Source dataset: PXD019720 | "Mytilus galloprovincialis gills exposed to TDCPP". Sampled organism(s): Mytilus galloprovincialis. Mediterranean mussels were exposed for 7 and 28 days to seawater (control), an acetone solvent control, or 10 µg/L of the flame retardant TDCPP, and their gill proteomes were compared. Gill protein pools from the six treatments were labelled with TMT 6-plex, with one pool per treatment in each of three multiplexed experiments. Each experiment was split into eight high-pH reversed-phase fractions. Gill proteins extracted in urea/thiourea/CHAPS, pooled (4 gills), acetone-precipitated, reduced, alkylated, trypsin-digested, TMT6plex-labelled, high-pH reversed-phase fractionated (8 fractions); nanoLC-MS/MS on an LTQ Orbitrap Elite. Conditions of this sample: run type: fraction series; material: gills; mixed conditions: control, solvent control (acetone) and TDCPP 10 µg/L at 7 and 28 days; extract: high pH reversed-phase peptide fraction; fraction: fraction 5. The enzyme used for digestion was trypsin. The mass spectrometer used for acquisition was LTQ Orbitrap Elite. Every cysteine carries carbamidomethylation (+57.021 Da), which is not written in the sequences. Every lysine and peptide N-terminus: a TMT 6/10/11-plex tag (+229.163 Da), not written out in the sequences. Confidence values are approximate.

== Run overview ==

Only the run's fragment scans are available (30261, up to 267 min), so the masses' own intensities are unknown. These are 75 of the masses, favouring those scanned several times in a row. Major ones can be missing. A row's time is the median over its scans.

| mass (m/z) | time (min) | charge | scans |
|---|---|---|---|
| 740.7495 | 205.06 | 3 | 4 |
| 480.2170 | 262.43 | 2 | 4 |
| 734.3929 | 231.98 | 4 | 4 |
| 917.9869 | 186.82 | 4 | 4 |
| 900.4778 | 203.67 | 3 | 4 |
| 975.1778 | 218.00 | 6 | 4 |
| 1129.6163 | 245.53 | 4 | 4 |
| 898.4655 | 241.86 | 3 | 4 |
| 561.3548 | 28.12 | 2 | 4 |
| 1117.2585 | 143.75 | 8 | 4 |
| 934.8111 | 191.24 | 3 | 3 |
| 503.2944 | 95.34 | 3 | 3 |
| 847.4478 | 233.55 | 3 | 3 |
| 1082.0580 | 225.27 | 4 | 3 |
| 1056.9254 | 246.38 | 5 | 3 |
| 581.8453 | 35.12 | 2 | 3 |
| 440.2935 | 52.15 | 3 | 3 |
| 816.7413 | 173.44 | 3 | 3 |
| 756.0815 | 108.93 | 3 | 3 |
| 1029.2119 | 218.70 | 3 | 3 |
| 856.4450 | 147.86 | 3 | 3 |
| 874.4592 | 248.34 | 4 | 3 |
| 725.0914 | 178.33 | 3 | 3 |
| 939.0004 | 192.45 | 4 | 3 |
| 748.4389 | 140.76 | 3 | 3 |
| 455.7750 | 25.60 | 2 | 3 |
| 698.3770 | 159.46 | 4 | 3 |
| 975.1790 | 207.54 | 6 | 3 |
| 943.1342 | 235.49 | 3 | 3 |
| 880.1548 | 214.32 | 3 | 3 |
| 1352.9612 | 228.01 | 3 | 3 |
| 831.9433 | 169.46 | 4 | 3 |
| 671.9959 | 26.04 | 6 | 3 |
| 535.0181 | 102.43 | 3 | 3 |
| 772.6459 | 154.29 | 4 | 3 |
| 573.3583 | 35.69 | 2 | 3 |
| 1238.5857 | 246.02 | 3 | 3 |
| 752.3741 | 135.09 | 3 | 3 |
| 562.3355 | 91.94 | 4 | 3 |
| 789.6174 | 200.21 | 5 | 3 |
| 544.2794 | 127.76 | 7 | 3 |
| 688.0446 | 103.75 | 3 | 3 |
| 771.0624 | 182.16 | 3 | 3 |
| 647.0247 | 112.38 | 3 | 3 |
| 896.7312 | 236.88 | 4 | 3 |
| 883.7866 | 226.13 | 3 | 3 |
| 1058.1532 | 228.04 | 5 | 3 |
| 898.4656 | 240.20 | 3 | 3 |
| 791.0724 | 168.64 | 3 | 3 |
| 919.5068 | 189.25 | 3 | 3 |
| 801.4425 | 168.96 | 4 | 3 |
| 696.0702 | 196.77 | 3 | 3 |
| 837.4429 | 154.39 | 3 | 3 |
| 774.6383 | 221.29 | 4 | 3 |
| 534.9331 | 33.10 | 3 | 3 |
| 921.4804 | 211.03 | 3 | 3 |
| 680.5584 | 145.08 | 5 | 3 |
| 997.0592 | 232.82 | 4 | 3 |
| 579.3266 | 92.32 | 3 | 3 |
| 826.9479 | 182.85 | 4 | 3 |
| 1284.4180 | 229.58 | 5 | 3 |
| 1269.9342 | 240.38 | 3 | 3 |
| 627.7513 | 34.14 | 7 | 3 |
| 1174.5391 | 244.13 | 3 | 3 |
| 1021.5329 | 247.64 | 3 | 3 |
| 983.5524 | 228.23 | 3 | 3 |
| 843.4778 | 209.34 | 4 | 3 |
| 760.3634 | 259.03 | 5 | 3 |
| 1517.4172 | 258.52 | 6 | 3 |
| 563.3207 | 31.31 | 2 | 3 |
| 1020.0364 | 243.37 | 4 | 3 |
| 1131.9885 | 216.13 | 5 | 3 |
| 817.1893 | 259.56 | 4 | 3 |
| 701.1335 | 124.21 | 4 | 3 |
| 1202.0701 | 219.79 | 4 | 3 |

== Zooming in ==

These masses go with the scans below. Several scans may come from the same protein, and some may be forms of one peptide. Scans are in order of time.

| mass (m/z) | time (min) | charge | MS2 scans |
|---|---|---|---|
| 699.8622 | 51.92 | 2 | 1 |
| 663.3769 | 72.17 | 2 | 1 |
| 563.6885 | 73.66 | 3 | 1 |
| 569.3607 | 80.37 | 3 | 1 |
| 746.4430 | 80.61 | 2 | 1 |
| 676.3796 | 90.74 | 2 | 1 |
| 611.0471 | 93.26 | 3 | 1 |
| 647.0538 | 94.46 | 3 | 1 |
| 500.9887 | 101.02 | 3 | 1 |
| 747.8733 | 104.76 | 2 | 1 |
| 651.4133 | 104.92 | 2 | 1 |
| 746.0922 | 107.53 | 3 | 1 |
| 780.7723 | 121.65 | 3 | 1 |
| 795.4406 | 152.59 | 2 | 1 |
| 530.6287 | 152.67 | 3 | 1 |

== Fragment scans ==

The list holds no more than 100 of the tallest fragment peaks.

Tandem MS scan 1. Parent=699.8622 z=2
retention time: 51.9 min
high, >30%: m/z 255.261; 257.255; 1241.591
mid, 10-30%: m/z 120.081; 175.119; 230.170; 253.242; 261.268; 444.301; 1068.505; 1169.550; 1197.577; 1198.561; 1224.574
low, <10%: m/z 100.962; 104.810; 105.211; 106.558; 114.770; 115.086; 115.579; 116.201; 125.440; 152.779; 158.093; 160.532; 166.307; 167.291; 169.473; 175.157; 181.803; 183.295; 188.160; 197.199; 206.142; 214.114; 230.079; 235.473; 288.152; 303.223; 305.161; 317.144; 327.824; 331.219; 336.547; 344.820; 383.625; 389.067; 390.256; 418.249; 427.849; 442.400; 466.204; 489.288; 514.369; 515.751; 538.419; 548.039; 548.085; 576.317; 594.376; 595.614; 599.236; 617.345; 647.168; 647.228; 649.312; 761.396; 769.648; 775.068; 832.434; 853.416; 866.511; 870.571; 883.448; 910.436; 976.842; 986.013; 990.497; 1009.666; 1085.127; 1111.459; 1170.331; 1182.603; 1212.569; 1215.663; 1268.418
Peaks accounted for: y1 +R 175.12 | y9 853.42 | y10 +G 910.44 | y12 +SA 1068.51 | b1 +T 331.22 | b2 +S 418.25 | b3 +A 489.29 | b5 +GA 617.35 | b7 +SG 761.40 | b8 +A 832.43 | b10 +TG 990.50 | y1-NH3 158.09 | y2-NH3 305.16 | a1 303.22 | a2 390.26 | immonium F 120.08 | whole tag 230.17
Hits:
#1 TSAGASGATGSFR (99%)

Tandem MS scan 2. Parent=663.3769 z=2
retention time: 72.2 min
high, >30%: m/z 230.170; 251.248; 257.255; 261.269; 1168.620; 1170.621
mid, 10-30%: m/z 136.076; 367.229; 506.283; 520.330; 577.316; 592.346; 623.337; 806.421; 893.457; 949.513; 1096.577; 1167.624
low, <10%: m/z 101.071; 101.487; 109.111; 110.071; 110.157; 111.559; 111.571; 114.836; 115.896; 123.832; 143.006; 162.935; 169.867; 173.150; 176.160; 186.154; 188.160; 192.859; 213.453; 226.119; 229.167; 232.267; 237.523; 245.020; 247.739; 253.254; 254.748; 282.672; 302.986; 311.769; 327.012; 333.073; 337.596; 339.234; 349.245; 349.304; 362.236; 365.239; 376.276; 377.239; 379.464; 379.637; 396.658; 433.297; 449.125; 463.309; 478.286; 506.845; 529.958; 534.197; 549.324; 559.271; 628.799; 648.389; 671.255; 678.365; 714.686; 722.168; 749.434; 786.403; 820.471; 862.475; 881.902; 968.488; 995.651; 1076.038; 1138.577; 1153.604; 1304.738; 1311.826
Peaks accounted for: y1 +K 376.28 | y2 +G 433.30 | y3 +S 520.33 | y4 +Q 648.39 | y5 +T 749.43 | y6 +A 820.47 | y7 +E 949.51 | b1 +F 377.24 | b2 +E 506.28 | b3 +A 577.32 | b4 +T 678.37 | b5 +Q 806.42 | b6 +S 893.46 | a1 349.25 | a2 478.29 | a3 549.32 | immonium Q 101.07 | whole tag 230.17
Hits:
#1 FEATQSGK (99%)

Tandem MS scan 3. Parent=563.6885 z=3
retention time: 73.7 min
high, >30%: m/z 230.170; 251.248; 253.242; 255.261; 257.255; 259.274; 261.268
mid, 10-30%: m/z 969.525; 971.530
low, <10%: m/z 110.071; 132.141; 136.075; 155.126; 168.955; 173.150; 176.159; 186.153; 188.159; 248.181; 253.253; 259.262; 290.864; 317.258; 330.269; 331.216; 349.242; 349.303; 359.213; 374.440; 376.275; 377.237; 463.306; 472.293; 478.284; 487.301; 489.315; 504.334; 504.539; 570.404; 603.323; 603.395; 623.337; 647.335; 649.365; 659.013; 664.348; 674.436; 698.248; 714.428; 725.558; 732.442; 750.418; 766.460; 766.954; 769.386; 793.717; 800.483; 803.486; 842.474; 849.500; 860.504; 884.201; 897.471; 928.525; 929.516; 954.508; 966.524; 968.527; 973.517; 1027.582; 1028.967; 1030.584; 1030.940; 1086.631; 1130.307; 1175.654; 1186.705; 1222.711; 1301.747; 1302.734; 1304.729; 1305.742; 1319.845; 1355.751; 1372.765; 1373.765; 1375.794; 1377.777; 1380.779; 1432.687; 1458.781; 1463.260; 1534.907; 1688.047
Peaks accounted for: y1 +K 376.28 | y2 +Q 504.33 | y3 +V 603.40 | y4 +E 732.44 | y5 +Q 860.50 | b1 +E 359.21 | b2 +L 472.29 | y2-NH3 487.30 | y4-H2O 714.43 | a1 331.22 | whole tag 230.17
Hits:
#1 ELKQEVQK (90%)

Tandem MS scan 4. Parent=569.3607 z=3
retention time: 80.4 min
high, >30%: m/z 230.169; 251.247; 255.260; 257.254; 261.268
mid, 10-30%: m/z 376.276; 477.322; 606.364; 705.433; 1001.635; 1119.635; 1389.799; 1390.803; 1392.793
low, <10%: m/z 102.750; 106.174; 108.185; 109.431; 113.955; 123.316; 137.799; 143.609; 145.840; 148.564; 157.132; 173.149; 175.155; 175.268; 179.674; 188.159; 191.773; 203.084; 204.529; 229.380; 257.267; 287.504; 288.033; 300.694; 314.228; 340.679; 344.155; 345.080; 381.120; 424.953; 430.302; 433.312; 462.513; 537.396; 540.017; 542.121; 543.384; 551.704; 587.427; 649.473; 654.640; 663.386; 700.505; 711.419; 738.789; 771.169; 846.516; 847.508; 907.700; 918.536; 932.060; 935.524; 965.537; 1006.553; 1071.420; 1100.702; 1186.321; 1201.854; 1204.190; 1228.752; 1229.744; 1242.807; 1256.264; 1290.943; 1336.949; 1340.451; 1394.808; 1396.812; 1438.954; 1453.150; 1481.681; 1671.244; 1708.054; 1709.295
Peaks accounted for: y1 +K 376.28 | y2 +T 477.32 | y3 +E 606.36 | y4 +V 705.43 | y6 +TE 935.52 | y7 +A 1006.55 | y8 +L 1119.64 | b1 +K 587.43 | b2 +L 700.51 | b5 +ATE 1001.64 | b6 +V 1100.70 | b7 +E 1229.74 | whole tag 230.17
Hits:
#1 KLATEVETK (90%)

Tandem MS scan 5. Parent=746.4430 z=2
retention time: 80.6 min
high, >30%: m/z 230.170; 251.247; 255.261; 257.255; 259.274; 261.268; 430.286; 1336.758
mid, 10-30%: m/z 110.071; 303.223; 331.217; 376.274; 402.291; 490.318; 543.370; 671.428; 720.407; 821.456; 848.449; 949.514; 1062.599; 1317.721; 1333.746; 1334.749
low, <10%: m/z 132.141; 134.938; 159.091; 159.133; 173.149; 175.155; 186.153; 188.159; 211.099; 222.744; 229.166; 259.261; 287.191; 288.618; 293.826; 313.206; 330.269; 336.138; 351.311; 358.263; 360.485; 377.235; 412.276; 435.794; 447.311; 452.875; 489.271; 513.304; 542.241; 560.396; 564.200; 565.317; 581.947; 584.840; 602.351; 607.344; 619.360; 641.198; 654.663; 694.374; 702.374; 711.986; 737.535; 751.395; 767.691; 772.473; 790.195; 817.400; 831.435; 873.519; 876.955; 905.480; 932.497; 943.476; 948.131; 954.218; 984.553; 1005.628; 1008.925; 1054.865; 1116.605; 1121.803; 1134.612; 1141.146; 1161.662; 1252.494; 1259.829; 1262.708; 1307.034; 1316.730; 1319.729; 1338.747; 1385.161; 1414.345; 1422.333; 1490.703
Peaks accounted for: y1 +K 376.27 | y2 +N 490.32 | y3 +E 619.36 | y4 +T 720.41 | y5 +T 821.46 | y6 +Q 949.51 | y7 +L 1062.60 | y8 +V 1161.66 | b1 +T 331.22 | b2 +V 430.29 | b3 +L 543.37 | b4 +Q 671.43 | b5 +T 772.47 | b6 +T 873.52 | b8 +EN 1116.61 | y1-H2O 358.26 | b2-H2O 412.28 | b7-H2O 984.55 | a1 303.22 | a2 402.29 | whole tag 230.17
Hits:
#1 TVLQTTENK (99%)

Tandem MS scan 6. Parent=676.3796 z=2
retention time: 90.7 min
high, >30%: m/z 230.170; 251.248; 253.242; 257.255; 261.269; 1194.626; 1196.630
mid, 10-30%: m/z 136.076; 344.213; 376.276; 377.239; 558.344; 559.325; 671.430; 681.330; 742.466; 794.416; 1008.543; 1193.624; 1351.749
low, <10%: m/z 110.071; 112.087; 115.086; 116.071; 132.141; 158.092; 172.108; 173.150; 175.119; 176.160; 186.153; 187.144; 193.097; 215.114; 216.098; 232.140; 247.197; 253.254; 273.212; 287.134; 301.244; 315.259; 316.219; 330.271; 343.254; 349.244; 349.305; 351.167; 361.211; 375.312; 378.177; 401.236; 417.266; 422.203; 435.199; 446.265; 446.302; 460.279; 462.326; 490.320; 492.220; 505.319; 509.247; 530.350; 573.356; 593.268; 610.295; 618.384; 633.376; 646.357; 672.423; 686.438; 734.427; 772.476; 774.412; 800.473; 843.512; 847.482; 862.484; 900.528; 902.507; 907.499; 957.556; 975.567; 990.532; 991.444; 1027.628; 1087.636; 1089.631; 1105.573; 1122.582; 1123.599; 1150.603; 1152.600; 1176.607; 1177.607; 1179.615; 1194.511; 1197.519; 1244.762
Peaks accounted for: y1 +R 175.12 | y2 +G 232.14 | y5 +GGY 509.25 | y6 +T 610.30 | y7 +A 681.33 | y8 +L 794.42 | y9 +I 907.50 | y10 +T 1008.54 | b1 +N 344.21 | b3 +TI 558.34 | b4 +L 671.43 | b5 +A 742.47 | b6 +T 843.51 | b7 +G 900.53 | b8 +G 957.56 | y1-NH3 158.09 | y2-NH3 215.11 | y3-NH3 378.18 | y4-NH3 435.20 | y5-NH3 492.22 | y6-NH3 593.27 | y10-H2O 990.53 | a1 316.22 | a2 417.27 | a3 530.35 | precursor 1351.75 | immonium R-NH3 112.09 | immonium Y 136.08 | whole tag 230.17
Hits:
#1 NTILATGGYGR (99%)

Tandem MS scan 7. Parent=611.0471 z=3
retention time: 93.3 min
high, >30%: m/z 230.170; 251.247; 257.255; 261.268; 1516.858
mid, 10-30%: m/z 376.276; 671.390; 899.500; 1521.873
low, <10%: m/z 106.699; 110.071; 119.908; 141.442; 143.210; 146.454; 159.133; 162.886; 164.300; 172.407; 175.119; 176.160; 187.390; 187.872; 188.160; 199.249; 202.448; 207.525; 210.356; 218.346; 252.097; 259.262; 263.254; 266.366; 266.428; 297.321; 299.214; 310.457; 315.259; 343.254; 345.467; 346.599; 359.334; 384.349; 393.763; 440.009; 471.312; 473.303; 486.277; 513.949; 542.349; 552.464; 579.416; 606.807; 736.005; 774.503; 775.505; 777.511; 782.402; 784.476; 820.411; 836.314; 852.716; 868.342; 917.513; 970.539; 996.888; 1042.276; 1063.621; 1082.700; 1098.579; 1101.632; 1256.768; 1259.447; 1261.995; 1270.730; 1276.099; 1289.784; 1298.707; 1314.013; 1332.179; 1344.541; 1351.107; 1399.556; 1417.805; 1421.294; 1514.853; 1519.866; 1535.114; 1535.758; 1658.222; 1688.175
Peaks accounted for: y1 +K 376.28 | y7 1289.78 | b1 +L 343.25 | b2 +Q 471.31 | b3 +A 542.35 | b4 +E 671.39 | b5 +I 784.48 | b6 +D 899.50 | b7 +A 970.54 | a1 315.26 | whole tag 230.17
Hits:
#1 LQAEIDAQKK (90%)

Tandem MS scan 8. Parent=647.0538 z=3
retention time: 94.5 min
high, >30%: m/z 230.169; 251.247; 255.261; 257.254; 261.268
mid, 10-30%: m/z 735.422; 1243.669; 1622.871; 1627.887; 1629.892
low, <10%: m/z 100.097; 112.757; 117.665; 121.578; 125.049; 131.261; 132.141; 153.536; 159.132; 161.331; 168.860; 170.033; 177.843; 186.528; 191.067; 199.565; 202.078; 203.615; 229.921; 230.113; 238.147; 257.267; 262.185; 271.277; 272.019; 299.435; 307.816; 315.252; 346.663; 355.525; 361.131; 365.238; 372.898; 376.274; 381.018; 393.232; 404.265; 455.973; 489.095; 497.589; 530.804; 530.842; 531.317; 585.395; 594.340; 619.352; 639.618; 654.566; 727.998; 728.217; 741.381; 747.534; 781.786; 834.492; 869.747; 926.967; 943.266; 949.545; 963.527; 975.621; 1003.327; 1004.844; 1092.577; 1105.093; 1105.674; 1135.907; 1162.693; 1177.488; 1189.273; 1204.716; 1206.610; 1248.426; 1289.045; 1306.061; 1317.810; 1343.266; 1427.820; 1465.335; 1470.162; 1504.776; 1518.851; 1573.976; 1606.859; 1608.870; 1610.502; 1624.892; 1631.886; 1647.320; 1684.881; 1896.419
Peaks accounted for: y1 +K 376.27 | y5 1105.67 | y6 +V 1204.72 | y7 +L 1317.81 | b1 +Y 393.23 | b4 +TQL 735.42 | b5 +V 834.49 | b6 +E 963.53 | b7 +E 1092.58 | b8 +N 1206.61 | a1 365.24 | a3 594.34 | whole tag 230.17
Hits:
#1 YTQLVEENKK (90%)

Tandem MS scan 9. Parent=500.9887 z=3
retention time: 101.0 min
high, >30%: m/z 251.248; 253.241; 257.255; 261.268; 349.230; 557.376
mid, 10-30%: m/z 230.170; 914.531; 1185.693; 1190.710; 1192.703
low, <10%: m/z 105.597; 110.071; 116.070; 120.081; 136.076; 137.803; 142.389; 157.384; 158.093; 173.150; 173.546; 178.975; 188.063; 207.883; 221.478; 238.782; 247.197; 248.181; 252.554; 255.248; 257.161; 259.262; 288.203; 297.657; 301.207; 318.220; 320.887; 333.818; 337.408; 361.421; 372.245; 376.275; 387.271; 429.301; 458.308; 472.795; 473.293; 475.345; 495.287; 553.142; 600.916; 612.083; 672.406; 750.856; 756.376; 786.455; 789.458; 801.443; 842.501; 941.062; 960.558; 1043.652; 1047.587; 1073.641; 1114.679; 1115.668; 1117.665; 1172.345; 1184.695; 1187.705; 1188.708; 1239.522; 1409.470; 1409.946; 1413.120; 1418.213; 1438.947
Peaks accounted for: y3 +LVR 387.27 | y4 +A 458.31 | y5 +V 557.38 | y6 +D 672.41 | y7 +E 801.44 | y8 +L 914.53 | b4²⁺ 472.80 | b5 +V 1043.65 | b6 +A 1114.68 | y1-NH3 158.09 | y2-NH3 257.16 | whole tag 230.17
Hits:
#1 KLEDVALVR (90%)

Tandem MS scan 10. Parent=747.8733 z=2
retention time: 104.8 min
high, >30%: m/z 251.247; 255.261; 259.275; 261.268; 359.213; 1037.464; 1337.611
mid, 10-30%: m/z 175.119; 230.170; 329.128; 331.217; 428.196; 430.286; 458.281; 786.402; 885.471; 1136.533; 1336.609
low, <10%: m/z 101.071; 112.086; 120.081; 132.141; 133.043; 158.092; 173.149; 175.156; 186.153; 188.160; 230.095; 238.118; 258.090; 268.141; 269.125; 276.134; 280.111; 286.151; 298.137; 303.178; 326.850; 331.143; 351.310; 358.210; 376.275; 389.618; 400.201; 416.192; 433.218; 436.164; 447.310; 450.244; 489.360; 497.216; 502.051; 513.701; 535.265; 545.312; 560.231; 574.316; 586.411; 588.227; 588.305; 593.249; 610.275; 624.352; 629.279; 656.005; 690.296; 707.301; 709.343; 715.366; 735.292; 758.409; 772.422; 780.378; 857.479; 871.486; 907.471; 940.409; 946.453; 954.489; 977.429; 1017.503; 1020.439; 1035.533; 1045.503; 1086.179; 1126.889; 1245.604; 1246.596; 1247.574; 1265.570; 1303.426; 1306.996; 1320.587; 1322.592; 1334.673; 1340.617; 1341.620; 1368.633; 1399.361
Peaks accounted for: y1 +R 175.12 | y2 +Q 303.18 | y3 +F 450.24 | y4 +C 610.28 | y5 +V 709.34 | y6 +A 780.38 | y7 +C 940.41 | y8 +P 1037.46 | y9 +V 1136.53 | b1 +E 359.21 | b2 +V 458.28 | b4 +PC 715.37 | b5 +A 786.40 | b6 +V 885.47 | b7 +C 1045.50 | y1-NH3 158.09 | y2-NH3 286.15 | y3-NH3 433.22 | y4-NH3 593.25 | y8-NH3 1020.44 | a1 331.22 | a2 430.29 | a5 758.41 | a6 857.48 | a7 1017.50 | int. PCA 329.13 | int. CAV 331.14 | int. VPCA 428.20 | int. CFQ 436.16 | int. PCAVC 588.23 | int. PCAVCF 735.29 | immonium Q 101.07 | immonium R-NH3 112.09 | immonium F 120.08 | immonium C(cam) 133.04 | whole tag 230.17
Hits:
#1 EVPCAVCFQR (99%)

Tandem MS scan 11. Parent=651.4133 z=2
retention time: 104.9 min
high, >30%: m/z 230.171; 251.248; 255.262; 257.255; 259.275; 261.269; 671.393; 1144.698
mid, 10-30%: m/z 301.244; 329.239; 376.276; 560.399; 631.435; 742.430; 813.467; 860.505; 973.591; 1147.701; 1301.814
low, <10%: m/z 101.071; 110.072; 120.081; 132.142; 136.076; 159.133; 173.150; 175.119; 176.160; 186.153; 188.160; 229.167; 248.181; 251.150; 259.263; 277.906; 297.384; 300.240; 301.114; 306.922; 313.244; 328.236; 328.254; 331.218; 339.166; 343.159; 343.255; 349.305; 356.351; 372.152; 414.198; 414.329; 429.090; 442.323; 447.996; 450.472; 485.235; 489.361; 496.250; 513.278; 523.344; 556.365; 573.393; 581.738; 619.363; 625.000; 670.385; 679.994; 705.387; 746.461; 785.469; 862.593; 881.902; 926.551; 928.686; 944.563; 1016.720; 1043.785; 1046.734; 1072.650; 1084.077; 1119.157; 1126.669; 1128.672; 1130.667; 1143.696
Peaks accounted for: y1 +K 376.28 | y2 +L 489.36 | y3 +A 560.40 | y4 +A 631.44 | y5 +D 746.46 | y6 +N 860.51 | y7 +I 973.59 | b1 +V 329.24 | b2 +I 442.32 | b3 +N 556.37 | b4 +D 671.39 | b5 +A 742.43 | b6 +A 813.47 | b7 +L 926.55 | a1 301.24 | a2 414.33 | a6 785.47 | precursor 1301.81 | int. NDA 301.11 | int. IND 343.16 | int. NDAA 372.15 | int. INDA 414.20 | whole tag 230.17
Hits:
#1 VINDAALK (99%)

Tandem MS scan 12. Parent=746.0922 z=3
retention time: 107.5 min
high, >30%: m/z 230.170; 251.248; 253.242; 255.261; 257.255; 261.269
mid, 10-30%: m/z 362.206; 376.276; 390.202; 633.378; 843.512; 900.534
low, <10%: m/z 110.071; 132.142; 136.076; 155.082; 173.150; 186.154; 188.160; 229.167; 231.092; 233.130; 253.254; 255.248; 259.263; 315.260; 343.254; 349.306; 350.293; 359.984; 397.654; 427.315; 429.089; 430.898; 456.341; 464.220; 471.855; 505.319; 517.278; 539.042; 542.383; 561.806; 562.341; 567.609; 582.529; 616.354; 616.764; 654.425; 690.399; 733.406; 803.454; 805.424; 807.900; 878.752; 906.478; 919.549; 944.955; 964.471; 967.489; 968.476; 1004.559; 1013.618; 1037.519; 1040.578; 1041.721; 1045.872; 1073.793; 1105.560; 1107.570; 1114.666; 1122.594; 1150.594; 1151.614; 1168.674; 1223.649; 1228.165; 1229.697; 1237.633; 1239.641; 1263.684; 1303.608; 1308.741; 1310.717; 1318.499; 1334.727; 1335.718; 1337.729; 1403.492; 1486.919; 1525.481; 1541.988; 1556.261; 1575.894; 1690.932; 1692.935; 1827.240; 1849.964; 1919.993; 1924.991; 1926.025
Peaks accounted for: y1 +K 376.28 | y2 +E 505.32 | y3 +Q 633.38 | y5 +PI 843.51 | y6 +G 900.53 | y7 +L 1013.62 | y8 +T 1114.67 | y9 +D 1229.70 | b1 +C 390.20 | b5 1122.59 | b5²⁺ 561.81 | b6 +T 1223.65 | y3-NH3 616.35 | a1 362.21 | immonium Y 136.08 | whole tag 230.17
Hits:
#1 CPYKDTLGPIQEK (99%)

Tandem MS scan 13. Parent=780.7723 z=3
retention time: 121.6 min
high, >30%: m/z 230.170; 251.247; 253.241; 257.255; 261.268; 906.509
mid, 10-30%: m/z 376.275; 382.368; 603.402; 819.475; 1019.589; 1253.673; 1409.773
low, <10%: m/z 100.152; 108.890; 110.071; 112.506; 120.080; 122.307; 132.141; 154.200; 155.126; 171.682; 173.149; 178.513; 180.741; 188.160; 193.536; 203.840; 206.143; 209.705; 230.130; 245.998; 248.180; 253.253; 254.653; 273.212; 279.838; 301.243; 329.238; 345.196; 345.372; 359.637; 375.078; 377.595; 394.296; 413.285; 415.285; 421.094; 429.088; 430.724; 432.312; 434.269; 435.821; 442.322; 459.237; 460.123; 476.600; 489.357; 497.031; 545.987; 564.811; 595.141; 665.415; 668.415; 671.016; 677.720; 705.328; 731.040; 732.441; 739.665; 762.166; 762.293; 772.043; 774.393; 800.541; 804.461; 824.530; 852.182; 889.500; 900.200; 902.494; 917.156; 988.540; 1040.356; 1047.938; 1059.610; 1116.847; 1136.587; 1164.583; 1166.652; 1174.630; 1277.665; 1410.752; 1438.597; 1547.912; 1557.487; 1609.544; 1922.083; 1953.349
Peaks accounted for: y1 +K 376.28 | y2 +L 489.36 | y3 +N 603.40 | y4 +E 732.44 | y5 +S 819.48 | y6 +S 906.51 | y7 +I 1019.59 | y8 +F 1166.65 | y9 +S 1253.67 | y11 +GV 1409.77 | b1 +D 345.20 | b2 +N 459.24 | b5 +KDG 988.54 | b7 +VS 1174.63 | immonium F 120.08 | whole tag 230.17
Hits:
#1 DNKDGVSFISSENLK (99%)

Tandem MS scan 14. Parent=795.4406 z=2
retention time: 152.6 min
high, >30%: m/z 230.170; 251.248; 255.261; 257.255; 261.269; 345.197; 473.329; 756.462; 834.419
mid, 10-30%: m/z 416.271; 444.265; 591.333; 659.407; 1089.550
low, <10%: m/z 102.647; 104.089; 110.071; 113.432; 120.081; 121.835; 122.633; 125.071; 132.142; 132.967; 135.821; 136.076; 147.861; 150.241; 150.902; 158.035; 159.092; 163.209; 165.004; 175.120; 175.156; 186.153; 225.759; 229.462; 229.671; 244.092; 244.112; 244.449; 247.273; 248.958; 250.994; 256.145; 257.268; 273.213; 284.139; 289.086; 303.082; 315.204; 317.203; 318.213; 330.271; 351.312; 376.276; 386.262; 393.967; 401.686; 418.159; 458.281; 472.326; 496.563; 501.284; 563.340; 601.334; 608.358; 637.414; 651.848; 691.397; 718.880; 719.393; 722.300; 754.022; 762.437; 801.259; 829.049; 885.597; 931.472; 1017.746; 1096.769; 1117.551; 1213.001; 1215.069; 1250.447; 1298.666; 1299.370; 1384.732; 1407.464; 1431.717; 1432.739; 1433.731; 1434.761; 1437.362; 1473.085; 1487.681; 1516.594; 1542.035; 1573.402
Peaks accounted for: y1 +K 376.28 | y2 +P 473.33 | y3 +W 659.41 | y4 +P 756.46 | b1 +D 345.20 | b2 +V 444.27 | b3 +F 591.33 | b4 +Q 719.39 | b5 +D 834.42 | b6 +P 931.47 | b7 +W 1117.55 | a1 317.20 | a2 416.27 | a3 563.34 | a4 691.40 | a7 1089.55 | int. QD 244.09 | int. PW-CO 256.15 | int. PW 284.14 | immonium F 120.08 | immonium W 159.09 | whole tag 230.17
Hits:
#1 DVFQDPWPK (99%)

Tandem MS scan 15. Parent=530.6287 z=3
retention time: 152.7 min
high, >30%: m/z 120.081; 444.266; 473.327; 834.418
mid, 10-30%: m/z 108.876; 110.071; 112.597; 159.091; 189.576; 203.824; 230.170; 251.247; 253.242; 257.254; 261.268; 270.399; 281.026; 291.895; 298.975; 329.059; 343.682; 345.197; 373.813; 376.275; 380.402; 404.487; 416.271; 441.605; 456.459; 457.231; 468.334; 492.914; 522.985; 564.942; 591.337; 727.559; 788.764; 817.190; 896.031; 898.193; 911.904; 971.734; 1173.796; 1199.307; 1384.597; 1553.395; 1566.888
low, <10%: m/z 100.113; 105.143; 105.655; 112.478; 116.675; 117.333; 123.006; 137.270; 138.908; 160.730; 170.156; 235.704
The same neutral mass as scan 14, in a different charge state and at about the same time. Shared peaks include scan 14's b1, b2, b3, b5, y1 and y2.
Peaks accounted for: y1 +K 376.28 | y2 +P 473.33 | b1 +D 345.20 | b2 +V 444.27 | b3 +F 591.34 | b5 +QD 834.42 | a2 416.27 | immonium F 120.08 | immonium W 159.09 | whole tag 230.17
Hits:
#1 DVFQDPWPK (99%)

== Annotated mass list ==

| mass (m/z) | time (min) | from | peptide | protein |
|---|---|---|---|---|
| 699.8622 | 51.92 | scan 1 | TSAGASGATGSFR | Eukaryotic translation initiation factor 3 subunit G (A0A8B6FYC3) |
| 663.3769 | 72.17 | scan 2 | FEATQSGK | BTB/POZ domain-containing protein 3/6 (A0A8B6BUM8) |
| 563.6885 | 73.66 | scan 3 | ELKQEVQK | Ribosome-binding protein 1 (A0A8B6D0G8) |
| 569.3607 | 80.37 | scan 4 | KLATEVETK | Ribosome-binding protein 1 (A0A8B6D0G8) |
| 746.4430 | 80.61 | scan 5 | TVLQTTENK | Ribosome-binding protein 1 (A0A8B6D0G8) |
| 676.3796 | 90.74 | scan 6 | NTILATGGYGR | Succinate dehydrogenase (Ubiquinone) flavoprotein subunit (A0A8B6D2H6) |
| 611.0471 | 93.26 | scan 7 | LQAEIDAQKK | Ribosome-binding protein 1 (A0A8B6D0G8) |
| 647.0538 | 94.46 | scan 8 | YTQLVEENKK | Ribosome-binding protein 1 (A0A8B6D0G8) |
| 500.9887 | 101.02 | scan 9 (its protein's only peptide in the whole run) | KLEDVALVR | Probable 2-oxoglutarate dehydrogenase E1 component DHKTD1 (A0A8B6BRB1) (rests on one peptide) |
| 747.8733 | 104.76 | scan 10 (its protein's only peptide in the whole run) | EVPCAVCFQR | Short-chain collagen C4-like (A0A8B6GXD3) (rests on one peptide) |
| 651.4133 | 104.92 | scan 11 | VINDAALK | Malate dehydrogenase, cytoplasmic (A0A8B6C578) |
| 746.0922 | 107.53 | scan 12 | CPYKDTLGPIQEK | Eukaryotic translation initiation factor 3 subunit G (A0A8B6FYC3) |
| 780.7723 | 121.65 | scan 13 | DNKDGVSFISSENLK | BTB/POZ domain-containing protein 3/6 (A0A8B6BUM8) |
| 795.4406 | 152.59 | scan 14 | DVFQDPWPK | Uncharacterized protein (A0A8B6F9E0) |
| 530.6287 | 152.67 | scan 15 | DVFQDPWPK | Uncharacterized protein (A0A8B6F9E0) |

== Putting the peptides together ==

- Scans 1 and 12: 2 peptides of Eukaryotic translation initiation factor 3 subunit G (MGAL_10B086930, A0A8B6FYC3). These scans cover residues 106-118 and 298-310 of its 450 residues.
- Scans 2 and 13: 2 peptides of BTB/POZ domain-containing protein 3/6 (MGAL_10B055409, A0A8B6BUM8). These scans cover residues 402-409 and 414-428 of its 551 residues.
- Scans 3, 4, 5, 7 and 8: 5 peptides of Ribosome-binding protein 1 (MGAL_10B058790, A0A8B6D0G8). These scans cover residues 9-16, 77-86, 327-335, 405-414 and 531-539 of its 739 residues.